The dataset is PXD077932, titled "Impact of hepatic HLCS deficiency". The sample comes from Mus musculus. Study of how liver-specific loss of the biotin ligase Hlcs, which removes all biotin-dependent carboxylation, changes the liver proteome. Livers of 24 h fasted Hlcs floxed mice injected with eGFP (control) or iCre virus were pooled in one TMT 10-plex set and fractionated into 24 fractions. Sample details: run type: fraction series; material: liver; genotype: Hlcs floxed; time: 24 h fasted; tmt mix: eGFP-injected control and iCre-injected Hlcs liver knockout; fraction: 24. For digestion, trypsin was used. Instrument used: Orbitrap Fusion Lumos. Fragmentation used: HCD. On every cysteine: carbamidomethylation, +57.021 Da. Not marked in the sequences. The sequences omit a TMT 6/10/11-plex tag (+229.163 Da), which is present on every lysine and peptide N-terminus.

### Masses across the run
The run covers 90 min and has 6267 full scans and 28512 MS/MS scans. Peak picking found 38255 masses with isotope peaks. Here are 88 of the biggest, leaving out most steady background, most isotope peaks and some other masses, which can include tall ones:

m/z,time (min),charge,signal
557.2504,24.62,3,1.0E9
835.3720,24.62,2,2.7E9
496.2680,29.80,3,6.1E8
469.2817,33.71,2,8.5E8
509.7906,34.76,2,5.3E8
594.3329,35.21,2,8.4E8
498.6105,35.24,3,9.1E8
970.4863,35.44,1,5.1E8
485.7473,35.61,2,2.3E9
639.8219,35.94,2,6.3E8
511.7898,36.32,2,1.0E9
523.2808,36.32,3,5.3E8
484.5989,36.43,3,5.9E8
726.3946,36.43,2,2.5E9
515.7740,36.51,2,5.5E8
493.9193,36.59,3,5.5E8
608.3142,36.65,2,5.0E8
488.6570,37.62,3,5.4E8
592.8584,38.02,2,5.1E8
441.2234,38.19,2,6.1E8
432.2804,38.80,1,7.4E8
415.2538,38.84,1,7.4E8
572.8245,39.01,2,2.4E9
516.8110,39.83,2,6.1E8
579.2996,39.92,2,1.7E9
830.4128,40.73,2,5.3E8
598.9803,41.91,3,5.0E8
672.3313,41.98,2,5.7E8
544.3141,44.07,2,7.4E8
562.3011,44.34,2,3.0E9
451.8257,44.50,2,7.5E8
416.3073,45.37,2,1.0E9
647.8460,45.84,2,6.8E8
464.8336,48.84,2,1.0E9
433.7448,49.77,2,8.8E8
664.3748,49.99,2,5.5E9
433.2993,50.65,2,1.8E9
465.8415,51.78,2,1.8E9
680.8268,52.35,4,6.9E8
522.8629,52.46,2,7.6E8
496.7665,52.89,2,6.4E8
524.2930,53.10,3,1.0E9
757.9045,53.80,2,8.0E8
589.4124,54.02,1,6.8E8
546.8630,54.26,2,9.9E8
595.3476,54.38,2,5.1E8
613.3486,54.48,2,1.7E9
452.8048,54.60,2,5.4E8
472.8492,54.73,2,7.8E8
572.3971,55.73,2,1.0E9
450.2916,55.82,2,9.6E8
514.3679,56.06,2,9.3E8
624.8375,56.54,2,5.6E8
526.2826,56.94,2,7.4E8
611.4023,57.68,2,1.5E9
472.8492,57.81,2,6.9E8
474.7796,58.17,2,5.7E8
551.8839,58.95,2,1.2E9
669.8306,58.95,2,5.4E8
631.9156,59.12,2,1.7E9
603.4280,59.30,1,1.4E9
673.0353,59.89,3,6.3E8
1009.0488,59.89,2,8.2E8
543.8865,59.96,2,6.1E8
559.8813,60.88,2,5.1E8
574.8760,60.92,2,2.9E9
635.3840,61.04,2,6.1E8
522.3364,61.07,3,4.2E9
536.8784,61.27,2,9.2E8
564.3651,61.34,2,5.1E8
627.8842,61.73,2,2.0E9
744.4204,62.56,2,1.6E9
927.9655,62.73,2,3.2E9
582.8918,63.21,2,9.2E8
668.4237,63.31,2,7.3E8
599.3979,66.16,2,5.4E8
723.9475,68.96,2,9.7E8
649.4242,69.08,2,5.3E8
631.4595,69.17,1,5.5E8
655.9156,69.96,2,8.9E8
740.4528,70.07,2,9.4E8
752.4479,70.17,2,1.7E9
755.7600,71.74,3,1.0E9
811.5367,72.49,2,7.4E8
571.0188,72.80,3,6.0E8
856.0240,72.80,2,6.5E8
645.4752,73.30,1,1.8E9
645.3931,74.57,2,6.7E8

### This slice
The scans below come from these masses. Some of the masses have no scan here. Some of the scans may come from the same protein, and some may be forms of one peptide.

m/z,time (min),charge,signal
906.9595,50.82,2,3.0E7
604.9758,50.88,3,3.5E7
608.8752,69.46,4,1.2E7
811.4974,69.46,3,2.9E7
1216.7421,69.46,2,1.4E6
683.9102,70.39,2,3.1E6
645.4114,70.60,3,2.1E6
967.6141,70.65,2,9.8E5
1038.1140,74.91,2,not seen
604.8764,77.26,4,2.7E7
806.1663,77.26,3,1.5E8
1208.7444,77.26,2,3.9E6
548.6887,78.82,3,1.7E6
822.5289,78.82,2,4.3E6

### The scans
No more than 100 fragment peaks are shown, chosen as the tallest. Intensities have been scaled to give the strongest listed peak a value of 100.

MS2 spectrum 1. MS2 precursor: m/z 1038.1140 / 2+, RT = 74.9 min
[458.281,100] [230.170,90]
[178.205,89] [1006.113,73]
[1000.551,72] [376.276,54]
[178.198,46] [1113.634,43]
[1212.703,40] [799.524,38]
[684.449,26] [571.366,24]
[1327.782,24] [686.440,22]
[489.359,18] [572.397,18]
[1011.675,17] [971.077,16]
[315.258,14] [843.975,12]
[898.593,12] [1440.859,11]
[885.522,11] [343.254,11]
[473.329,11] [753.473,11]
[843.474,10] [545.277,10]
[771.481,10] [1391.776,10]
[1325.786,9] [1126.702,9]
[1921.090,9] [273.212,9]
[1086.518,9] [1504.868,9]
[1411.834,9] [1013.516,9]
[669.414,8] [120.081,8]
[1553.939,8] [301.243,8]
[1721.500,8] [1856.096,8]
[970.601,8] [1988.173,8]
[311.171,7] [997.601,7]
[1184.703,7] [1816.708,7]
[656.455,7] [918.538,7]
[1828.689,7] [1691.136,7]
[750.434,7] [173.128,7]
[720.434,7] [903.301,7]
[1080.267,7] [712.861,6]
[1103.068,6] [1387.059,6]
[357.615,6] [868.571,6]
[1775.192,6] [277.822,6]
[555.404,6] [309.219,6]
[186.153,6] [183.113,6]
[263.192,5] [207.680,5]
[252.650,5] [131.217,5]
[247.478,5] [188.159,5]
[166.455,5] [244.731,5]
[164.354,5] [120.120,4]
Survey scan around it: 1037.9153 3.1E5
Explained peaks:
230.170: intact tag
315.258: a1
343.254: b1
376.276: y1
458.281: b2
489.359: y2
571.366: b3
572.397: y3-CH4SO
656.455: a4
684.449: b4
686.440: y4-CH4SO
750.434: y4
753.473: b5-H2O
771.481: b5
799.524: y5-CH4SO
885.522: b6
898.593: y6-CH4SO
1000.551: b7
1006.113: precursor-CH4SO++
1011.675: y7-CH4SO
1113.634: b8
1126.702: y8-CH4SO
1184.703: a9
1212.703: b9
1325.786: b10
1327.782: y10-CH4SO
1391.776: y10
1440.859: y11-CH4SO
1504.868: y11
1553.939: y12-CH4SO
Leading candidate: LDILSNDLVINM[Oxidation]LK
Estimated confidence: high, 99%
Source protein: Fructose-1,6-bisphosphatase 1 (Fbp1, Q9QXD6)

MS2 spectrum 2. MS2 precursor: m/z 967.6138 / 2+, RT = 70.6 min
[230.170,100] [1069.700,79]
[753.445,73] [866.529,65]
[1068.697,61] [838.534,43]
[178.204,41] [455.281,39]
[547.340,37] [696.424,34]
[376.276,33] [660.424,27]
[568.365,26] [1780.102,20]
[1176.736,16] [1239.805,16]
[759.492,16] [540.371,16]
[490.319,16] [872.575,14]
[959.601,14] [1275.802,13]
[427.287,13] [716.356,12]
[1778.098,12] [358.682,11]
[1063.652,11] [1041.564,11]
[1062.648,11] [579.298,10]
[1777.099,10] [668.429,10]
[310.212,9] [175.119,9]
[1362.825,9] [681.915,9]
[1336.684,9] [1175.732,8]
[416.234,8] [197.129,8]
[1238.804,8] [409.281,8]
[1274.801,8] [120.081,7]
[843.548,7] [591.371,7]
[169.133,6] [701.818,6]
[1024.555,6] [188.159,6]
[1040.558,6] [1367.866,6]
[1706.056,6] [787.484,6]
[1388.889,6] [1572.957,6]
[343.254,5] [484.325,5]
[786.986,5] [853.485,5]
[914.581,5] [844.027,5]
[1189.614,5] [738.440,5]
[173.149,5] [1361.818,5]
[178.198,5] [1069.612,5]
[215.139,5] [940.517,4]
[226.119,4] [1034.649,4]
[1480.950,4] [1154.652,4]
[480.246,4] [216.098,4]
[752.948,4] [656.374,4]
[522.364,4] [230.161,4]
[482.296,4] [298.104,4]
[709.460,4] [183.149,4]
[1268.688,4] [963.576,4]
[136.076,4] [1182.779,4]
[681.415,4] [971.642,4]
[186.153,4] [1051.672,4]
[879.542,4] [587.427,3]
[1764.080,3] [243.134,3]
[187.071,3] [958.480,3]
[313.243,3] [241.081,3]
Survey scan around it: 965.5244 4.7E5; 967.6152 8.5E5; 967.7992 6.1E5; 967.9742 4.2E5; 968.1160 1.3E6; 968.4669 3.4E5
Explained peaks:
169.133: internal PV-CO
197.129: internal PV
230.170: intact tag
310.212: internal IPV
376.276: y1
409.281: internal PVLV
427.287: a2
455.281: b2
490.319: y2
522.364: internal PVLVL
540.371: a3
547.340: y3
568.365: b3
660.424: y4
668.429: a4
696.424: b4
753.445: b5
759.492: y5
838.534: a6
866.529: b6
872.575: y6
963.576: b7
971.642: y7
1034.649: a8
1051.672: y8-NH3
1062.648: b8
1063.652: b8 iso1
1068.697: y8
1069.700: y8 iso1
1175.732: b9
1238.804: y10
1274.801: b10
Leading candidate: PQLQGIPVLVLGNK
Estimated confidence: high, 99%
Source protein: ADP-ribosylation factor-like protein 8A (Arl8a, Q8VEH3) (or a close relative)

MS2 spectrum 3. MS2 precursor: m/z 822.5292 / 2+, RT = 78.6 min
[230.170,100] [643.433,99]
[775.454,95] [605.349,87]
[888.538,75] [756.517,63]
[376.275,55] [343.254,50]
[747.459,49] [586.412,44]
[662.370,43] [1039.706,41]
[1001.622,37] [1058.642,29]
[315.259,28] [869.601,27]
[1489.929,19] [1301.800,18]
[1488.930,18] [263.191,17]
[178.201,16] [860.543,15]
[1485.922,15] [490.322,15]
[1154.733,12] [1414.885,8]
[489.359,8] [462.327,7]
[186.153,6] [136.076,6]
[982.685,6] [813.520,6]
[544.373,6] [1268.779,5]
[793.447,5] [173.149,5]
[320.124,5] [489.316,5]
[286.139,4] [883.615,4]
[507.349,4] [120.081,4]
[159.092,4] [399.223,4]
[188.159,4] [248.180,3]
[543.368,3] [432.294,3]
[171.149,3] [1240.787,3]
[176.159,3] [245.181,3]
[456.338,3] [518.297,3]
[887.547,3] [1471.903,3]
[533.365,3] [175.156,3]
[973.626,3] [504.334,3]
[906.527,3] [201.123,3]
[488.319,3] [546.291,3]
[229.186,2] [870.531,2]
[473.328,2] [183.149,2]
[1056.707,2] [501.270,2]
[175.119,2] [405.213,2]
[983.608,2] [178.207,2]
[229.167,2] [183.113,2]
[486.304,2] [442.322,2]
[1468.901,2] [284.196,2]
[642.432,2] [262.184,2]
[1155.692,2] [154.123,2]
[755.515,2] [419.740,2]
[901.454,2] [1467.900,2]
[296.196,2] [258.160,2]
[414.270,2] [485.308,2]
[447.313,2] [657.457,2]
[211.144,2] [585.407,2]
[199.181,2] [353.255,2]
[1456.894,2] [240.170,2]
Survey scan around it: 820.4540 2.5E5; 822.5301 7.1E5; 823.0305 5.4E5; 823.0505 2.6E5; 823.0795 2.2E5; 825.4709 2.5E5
Explained peaks:
120.081: imm(F)
183.149: internal PL-CO
211.144: internal PL
230.170: intact tag
284.196: internal GLI
286.139: internal DGL
315.259: a1
320.124: internal FDG
343.254: b1
376.275: y1
399.223: internal DGLI
462.327: a2
489.359: y2
490.322: b2
586.412: y3
605.349: b3
643.433: y4
662.370: b4
747.459: a5
756.517: y5
775.454: b5
813.520: precursor-H2O++
860.543: a6
869.601: y6
870.531: b6-H2O
888.538: b6
973.626: a7
982.685: y7
983.608: b7-H2O
1001.622: b7
1039.706: y8
1058.642: b8
1154.733: y9
1155.692: b9
1240.787: a10
1268.779: b10
1301.800: y10
Leading candidate: LFDGLILGPLK
Estimated confidence: high, 99%
Source protein: Interferon regulatory factor 3 (Irf3, P70671)

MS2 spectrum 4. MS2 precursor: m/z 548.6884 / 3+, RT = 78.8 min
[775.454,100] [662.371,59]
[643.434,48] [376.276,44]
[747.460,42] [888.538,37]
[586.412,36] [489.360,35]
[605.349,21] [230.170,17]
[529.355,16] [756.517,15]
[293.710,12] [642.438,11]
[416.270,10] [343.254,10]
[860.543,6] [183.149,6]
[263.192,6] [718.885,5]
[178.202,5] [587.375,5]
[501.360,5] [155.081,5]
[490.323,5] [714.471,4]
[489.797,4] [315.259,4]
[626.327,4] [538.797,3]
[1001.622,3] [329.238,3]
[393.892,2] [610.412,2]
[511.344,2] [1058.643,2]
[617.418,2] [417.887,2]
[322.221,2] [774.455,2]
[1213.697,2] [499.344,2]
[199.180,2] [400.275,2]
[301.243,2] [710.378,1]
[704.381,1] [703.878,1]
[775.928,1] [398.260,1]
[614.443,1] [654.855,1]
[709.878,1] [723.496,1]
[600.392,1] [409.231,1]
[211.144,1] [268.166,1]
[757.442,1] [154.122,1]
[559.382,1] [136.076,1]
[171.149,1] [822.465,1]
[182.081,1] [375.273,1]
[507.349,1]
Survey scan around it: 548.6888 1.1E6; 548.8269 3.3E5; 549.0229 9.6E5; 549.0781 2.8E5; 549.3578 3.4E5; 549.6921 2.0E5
The same neutral mass as scan 3, in a different charge state and at about the same time. Shared peaks include that scan's b6, b7, b8, y1, y2, y3, y4 and y5.
Explained peaks:
155.081: internal GP
183.149: internal PL-CO
211.144: internal PL
230.170: intact tag
268.166: internal LGP
293.710: y3++
315.259: a1
322.221: y4++
343.254: b1
376.276: y1
489.360: y2
490.323: b2
586.412: y3
605.349: b3
643.434: y4
662.371: b4
747.460: a5
756.517: y5
757.442: b5-H2O
775.454: b5
860.543: a6
888.538: b6
1001.622: b7
1058.643: b8
Leading candidate: LFDGLILGPLK
Estimated confidence: high, 99%
Source protein: Interferon regulatory factor 3 (Irf3, P70671)

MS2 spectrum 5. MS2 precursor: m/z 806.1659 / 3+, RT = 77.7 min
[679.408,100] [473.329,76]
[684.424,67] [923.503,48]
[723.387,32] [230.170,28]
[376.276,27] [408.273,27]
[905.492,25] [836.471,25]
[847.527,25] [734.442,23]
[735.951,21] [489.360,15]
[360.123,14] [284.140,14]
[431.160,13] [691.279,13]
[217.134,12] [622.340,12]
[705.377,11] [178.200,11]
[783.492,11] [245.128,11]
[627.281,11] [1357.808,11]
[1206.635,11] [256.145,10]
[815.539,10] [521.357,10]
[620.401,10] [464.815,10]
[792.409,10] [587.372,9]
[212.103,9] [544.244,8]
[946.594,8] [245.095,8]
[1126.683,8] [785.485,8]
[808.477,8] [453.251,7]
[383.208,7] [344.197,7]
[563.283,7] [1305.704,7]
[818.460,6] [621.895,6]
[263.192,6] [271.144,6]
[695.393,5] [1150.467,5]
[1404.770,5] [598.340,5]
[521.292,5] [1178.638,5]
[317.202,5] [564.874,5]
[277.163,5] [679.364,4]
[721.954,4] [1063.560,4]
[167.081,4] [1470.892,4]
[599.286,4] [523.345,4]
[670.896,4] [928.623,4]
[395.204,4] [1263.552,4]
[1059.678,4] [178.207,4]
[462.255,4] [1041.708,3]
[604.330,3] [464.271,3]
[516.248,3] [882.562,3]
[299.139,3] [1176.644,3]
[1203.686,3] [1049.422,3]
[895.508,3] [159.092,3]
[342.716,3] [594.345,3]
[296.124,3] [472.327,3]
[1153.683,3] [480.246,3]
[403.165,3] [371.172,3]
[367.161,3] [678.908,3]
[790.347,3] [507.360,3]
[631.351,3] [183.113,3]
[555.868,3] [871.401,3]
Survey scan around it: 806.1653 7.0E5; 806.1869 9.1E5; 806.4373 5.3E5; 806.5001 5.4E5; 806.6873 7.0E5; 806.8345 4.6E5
Explained peaks:
230.170: intact tag
376.276: y1
408.273: b3++
464.815: b4++
489.360: y2
521.357: b5++
555.868: b6-H2O++
564.874: b6++
620.401: y3
621.895: b7++
670.896: b8-NH3++
679.408: b8++
734.442: y4
735.951: b9++
785.485: b10++
815.539: b3
847.527: y5
928.623: b4
946.594: y6
1041.708: b5
1059.678: y7
1357.808: b8
1470.892: b9
Leading candidate: KLDILSNDLVINMLK
Estimated confidence: high, 99%
Source protein: Fructose-1,6-bisphosphatase 1 (Fbp1, Q9QXD6)

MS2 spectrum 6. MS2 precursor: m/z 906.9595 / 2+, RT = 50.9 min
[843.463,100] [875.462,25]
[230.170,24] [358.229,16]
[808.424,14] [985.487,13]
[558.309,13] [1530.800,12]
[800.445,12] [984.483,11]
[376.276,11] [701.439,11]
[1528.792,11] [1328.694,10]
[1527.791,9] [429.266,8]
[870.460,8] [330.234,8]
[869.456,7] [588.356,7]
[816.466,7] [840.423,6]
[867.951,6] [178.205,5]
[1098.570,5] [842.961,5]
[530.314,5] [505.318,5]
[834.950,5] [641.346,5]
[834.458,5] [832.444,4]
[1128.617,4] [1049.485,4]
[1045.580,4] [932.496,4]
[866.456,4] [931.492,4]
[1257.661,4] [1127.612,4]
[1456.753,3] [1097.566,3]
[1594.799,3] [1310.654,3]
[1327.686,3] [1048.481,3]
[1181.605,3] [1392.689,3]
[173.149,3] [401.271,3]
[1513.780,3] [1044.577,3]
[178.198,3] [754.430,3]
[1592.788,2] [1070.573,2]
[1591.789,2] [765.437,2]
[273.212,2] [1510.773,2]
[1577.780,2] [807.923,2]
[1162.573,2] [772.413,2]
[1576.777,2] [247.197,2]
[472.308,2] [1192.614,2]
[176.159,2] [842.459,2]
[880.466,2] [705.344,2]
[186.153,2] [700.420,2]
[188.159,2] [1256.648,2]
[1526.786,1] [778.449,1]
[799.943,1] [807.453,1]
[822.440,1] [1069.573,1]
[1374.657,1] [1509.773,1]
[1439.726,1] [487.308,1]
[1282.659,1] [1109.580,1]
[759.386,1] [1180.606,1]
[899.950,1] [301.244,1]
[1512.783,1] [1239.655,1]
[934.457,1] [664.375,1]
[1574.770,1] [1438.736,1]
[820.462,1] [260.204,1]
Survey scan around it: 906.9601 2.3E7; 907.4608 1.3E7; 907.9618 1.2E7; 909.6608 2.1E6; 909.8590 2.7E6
Explained peaks:
230.170: intact tag
330.234: a1
358.229: b1
376.276: y1
401.271: a2
429.266: b2
487.308: y2-H2O
505.318: y2
530.314: a3
558.309: b3
588.356: y3-CH4SO
641.346: b4-CH4SO
701.439: y4-CH4SO
705.344: b4
754.430: b5-CH4SO
765.437: y4
816.466: y5-CH4SO
869.456: b6-CH4SO
870.460: b6-CH4SO iso1
880.466: y5
931.492: y6-CH4SO
932.496: y6-CH4SO iso1
984.483: b7-CH4SO
985.487: b7-CH4SO iso1
1044.577: y7-CH4SO
1048.481: b7
1049.485: b7 iso1
1097.566: b8-CH4SO
Leading candidate: QAEM[Oxidation]LDDLM[Oxidation]EK
Estimated confidence: fairly high, 90%
Source protein: Adenylate kinase 2, mitochondrial (Ak2, Q9WTP6)

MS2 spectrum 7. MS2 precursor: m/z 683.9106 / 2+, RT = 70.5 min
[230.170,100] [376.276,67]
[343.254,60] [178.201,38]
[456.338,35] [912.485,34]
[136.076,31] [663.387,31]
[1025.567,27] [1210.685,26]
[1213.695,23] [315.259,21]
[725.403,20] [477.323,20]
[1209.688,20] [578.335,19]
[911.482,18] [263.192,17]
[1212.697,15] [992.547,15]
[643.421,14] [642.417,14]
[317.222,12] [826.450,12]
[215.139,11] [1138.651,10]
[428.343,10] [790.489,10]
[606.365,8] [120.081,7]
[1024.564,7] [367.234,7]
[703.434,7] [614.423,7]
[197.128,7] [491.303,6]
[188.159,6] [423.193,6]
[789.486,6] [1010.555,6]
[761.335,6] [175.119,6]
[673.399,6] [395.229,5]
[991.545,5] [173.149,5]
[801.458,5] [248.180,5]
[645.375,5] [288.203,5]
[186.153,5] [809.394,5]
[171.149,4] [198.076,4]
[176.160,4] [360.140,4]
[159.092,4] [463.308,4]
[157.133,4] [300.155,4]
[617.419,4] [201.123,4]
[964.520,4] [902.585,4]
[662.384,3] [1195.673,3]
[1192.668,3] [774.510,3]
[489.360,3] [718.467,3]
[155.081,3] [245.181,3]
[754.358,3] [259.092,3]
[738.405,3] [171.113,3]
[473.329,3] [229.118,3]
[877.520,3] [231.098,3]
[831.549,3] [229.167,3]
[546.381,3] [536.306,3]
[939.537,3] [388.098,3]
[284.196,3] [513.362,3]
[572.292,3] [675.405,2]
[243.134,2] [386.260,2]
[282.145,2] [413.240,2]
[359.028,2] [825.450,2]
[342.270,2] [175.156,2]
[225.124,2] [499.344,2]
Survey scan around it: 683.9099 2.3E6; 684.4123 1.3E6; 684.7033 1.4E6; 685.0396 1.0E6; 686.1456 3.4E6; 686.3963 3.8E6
Explained peaks:
120.081: imm(F)
159.092: imm(W)
230.170: intact tag
315.259: a1
343.254: b1
376.276: y1
428.343: a2
456.338: b2
491.303: y2
578.335: y3
614.423: a3
642.417: b3
725.403: y4
789.486: b4
911.482: y5
991.545: b6
1024.564: y6
Leading candidate: LIWFSDK
Estimated confidence: high, 99%
Source protein: Probable E3 ubiquitin-protein ligase HERC4 (Herc4, Q6PAV2)

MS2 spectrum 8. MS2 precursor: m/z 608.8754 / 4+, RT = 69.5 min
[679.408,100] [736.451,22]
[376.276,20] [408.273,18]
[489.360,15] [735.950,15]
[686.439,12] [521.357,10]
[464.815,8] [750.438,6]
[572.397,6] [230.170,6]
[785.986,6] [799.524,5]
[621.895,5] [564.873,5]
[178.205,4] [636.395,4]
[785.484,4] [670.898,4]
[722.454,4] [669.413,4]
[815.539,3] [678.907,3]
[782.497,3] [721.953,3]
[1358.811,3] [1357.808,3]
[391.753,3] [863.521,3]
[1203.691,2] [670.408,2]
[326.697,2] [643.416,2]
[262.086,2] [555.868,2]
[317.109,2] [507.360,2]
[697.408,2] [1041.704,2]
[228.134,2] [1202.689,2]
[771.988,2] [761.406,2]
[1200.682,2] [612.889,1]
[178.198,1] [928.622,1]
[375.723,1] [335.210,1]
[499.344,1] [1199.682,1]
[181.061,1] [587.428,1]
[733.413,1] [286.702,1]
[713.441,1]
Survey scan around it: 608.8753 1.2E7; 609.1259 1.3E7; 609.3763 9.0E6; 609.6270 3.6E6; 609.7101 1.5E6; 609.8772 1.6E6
Relative to scan 5, the neutral mass is about 16.00 Da heavier. Recurring here: scan 5's b6++, b7++, b8, b8++, b9++, b10++, y1 and y2. Shifted by that mass: scan 5's y3 to 636.395, y4 to 750.438, y5 to 863.521.
Explained peaks:
228.134: internal IN
230.170: intact tag
262.086: internal NM[Oxidation]
317.109: internal SND
375.723: y4++
376.276: y1
408.273: b3++
464.815: b4++
489.360: y2
521.357: b5++
555.868: b6-H2O++
564.873: b6++
572.397: y3-CH4SO
587.428: b1
612.889: b7-H2O++
621.895: b7++
636.395: y3
670.408: b8-H2O++
670.898: b8-NH3++
679.408: b8++
686.439: y4-CH4SO
733.413: y4-NH3
735.950: b9++
736.451: b9++ iso1
750.438: y4
785.484: b10++
785.986: b10++ iso1
799.524: y5-CH4SO
815.539: b3
863.521: y5
928.622: b4
1041.704: b5
1357.808: b8
1358.811: b8 iso1
Leading candidate: KLDILSNDLVINM[Oxidation]LK
Estimated confidence: high, 99%
Source protein: Fructose-1,6-bisphosphatase 1 (Fbp1, Q9QXD6)

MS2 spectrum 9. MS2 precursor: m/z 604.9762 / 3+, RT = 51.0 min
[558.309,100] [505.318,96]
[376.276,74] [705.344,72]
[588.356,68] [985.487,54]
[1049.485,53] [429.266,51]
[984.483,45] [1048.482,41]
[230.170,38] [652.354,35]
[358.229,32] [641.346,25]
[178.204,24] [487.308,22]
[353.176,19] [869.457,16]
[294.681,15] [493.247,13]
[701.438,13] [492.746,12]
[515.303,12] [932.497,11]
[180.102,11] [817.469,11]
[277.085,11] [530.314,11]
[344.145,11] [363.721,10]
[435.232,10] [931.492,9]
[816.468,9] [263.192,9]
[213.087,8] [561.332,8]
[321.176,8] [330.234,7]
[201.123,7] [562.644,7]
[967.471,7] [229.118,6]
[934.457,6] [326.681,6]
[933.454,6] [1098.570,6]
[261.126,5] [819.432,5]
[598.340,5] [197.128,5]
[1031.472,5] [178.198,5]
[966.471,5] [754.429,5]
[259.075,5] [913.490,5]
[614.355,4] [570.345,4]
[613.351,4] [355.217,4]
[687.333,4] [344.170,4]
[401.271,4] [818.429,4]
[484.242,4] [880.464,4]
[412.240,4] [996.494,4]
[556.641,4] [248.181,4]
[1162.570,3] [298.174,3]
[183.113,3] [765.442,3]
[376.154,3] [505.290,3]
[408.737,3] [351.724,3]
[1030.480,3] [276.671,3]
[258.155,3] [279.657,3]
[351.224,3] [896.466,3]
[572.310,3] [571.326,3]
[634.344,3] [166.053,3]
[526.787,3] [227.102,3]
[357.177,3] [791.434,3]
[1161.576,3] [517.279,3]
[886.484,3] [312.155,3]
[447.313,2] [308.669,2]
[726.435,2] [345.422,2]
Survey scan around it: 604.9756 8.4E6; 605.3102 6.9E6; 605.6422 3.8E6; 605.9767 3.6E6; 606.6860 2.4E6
Same neutral mass as scan 6, at another charge and at about the same time. Shared peaks include scan 6's b2, b3, b4, b7, y1, y2, y4 and y5.
Explained peaks:
201.123: internal LD-CO
229.118: internal LD
230.170: intact tag
259.075: internal EM[Oxidation]-H2O
261.126: internal M[Oxidation]L
277.085: internal EM[Oxidation]
294.681: y3-CH4SO++
326.681: y3++
330.234: a1
344.145: internal LDD
358.229: b1
376.154: internal M[Oxidation]LD
376.276: y1
401.271: a2
412.240: b2-NH3
429.266: b2
487.308: y2-H2O
505.318: y2
530.314: a3
558.309: b3
588.356: y3-CH4SO
634.344: y3-H2O
641.346: b4-CH4SO
652.354: y3
687.333: b4-H2O
701.438: y4-CH4SO
705.344: b4
754.429: b5-CH4SO
765.442: y4
816.468: y5-CH4SO
818.429: b5
869.457: b6-CH4SO
880.464: y5
931.492: y6-CH4SO
933.454: b6
934.457: b6 iso1
984.483: b7-CH4SO
985.487: b7-CH4SO iso1
1030.480: b7-H2O
1048.482: b7
1049.485: b7 iso1
1161.576: b8
1162.570: b8 iso1
Leading candidate: QAEM[Oxidation]LDDLM[Oxidation]EK
Estimated confidence: high, 99%
Source protein: Adenylate kinase 2, mitochondrial (Ak2, Q9WTP6)

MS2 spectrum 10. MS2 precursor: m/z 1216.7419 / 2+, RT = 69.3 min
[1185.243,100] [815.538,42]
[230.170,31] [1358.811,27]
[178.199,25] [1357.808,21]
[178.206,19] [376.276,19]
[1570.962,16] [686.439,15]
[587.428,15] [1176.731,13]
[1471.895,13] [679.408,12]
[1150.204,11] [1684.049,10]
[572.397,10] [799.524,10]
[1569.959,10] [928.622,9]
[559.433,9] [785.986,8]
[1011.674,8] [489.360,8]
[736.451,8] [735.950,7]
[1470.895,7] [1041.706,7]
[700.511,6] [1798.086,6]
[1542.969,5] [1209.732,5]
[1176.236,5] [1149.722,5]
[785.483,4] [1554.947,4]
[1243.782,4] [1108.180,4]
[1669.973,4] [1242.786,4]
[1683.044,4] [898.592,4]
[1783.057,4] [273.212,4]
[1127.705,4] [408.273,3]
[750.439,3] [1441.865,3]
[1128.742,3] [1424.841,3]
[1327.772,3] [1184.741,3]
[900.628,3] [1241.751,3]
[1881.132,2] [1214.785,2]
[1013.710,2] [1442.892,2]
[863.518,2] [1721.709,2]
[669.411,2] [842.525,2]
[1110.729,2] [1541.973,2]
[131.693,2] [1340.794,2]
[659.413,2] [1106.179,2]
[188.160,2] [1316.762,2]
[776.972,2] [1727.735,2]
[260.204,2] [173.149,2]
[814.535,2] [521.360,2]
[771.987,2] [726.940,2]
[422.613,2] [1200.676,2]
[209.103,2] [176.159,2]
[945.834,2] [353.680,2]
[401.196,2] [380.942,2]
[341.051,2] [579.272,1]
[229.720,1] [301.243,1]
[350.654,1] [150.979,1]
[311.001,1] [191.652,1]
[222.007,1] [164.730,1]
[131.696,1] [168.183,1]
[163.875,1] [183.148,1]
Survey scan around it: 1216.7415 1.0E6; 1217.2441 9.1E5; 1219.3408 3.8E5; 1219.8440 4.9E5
The same neutral mass as scan 8, at another charge and at about the same time. Recurring here: scan 8's b8, b8++, b9++, b10++, y1, y2, y4 and y5.
Explained peaks:
230.170: intact tag
376.276: y1
489.360: y2
559.433: a1
572.397: y3-CH4SO
587.428: b1
679.408: b8++
686.439: y4-CH4SO
700.511: b2
726.940: b9-H2O++
735.950: b9++
736.451: b9++ iso1
750.439: y4
776.972: b10-NH3++
785.483: b10++
785.986: b10++ iso1
799.524: y5-CH4SO
815.538: b3
863.518: y5
898.592: y6-CH4SO
900.628: a4
928.622: b4
1011.674: y7-CH4SO
1013.710: a5
1041.706: b5
1110.729: b6-H2O
1128.742: b6
1184.741: precursor-CH4SO++
1214.785: a7
1242.786: b7
1243.782: b7 iso1
1327.772: y10-CH4SO
1357.808: b8
1358.811: b8 iso1
1442.892: a9
1470.895: b9
1471.895: b9 iso1
1541.973: a10
1569.959: b10
1570.962: b10 iso1
1683.044: b11
Leading candidate: KLDILSNDLVINM[Oxidation]LK
Estimated confidence: high, 99%
Source protein: Fructose-1,6-bisphosphatase 1 (Fbp1, Q9QXD6)

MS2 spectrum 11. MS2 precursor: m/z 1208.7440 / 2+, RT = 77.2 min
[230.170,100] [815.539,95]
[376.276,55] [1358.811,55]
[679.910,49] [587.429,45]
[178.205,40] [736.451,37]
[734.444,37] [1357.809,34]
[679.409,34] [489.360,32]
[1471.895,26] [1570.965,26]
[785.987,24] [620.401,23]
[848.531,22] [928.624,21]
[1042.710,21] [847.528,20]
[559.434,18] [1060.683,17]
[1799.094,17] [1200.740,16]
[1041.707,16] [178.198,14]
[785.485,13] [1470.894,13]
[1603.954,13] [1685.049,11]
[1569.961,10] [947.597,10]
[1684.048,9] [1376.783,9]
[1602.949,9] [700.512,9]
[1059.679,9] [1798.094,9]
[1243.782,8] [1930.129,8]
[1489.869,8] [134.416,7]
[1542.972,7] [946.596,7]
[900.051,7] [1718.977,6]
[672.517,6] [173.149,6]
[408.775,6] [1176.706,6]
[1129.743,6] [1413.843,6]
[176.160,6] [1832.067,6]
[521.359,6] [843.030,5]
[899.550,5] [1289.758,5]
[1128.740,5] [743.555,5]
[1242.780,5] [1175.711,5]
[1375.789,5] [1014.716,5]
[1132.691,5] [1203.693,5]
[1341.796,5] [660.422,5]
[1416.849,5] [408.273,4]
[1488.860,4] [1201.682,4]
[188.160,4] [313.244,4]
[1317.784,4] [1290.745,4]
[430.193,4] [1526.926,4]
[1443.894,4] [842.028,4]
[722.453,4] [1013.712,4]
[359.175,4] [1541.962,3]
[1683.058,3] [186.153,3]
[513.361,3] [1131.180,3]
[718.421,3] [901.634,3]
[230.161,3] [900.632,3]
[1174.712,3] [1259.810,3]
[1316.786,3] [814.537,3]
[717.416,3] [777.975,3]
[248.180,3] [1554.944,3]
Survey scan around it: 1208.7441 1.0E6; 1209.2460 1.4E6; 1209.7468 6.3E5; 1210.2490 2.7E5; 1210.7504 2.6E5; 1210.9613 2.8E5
The same neutral mass as scan 5, in a different charge state. Shared peaks include scan 5's b10++, y1, y2, y3, y4, y5, y6 and y7.
Explained peaks:
230.170: intact tag
359.175: internal INM
376.276: y1
430.193: internal LSND
489.360: y2
559.434: a1
587.429: b1
620.401: y3
672.517: a2
679.409: b8++
679.910: b8++ iso1
700.512: b2
717.416: y4-NH3
734.444: y4
785.485: b10++
785.987: b10++ iso1
815.539: b3
842.028: b11++
847.528: y5
900.632: a4
901.634: a4 iso1
928.624: b4
946.596: y6
1013.712: a5
1041.707: b5
1042.710: b5 iso1
1059.679: y7
1128.740: b6
1129.743: b6 iso1
1174.712: y8
1242.780: b7
1357.809: b8
1358.811: b8 iso1
1375.789: y10
1470.894: b9
1488.860: y11
1541.962: a10
1569.961: b10
1683.058: b11
Leading candidate: KLDILSNDLVINMLK
Estimated confidence: high, 99%
Source protein: Fructose-1,6-bisphosphatase 1 (Fbp1, Q9QXD6)

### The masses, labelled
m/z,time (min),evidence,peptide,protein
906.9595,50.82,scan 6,QAEM[Oxidation]LDDLM[Oxidation]EK,Ak2
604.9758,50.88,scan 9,QAEM[Oxidation]LDDLM[Oxidation]EK,Ak2
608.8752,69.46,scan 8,KLDILSNDLVINM[Oxidation]LK,Fbp1
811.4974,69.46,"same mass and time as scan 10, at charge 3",KLDILSNDLVINM[Oxidation]LK,Fbp1
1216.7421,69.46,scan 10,KLDILSNDLVINM[Oxidation]LK,Fbp1
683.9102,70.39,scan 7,LIWFSDK,Herc4
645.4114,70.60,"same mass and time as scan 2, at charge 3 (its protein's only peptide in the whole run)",PQLQGIPVLVLGNK,Arl8a (or a close relative) (rests on one peptide)
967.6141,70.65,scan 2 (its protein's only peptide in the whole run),PQLQGIPVLVLGNK,Arl8a (or a close relative) (rests on one peptide)
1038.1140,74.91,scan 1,LDILSNDLVINM[Oxidation]LK,Fbp1
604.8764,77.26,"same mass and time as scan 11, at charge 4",KLDILSNDLVINMLK,Fbp1
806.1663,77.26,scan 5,KLDILSNDLVINMLK,Fbp1
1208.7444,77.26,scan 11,KLDILSNDLVINMLK,Fbp1
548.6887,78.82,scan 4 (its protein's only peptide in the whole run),LFDGLILGPLK,Irf3 (rests on one peptide)
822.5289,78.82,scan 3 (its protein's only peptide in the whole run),LFDGLILGPLK,Irf3 (rests on one peptide)

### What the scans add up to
- Scans 1, 5, 8, 10 and 11: 2 peptides of Fructose-1,6-bisphosphatase 1 (Fbp1, Q9QXD6). These scans cover residues 73-87 of its 338 residues.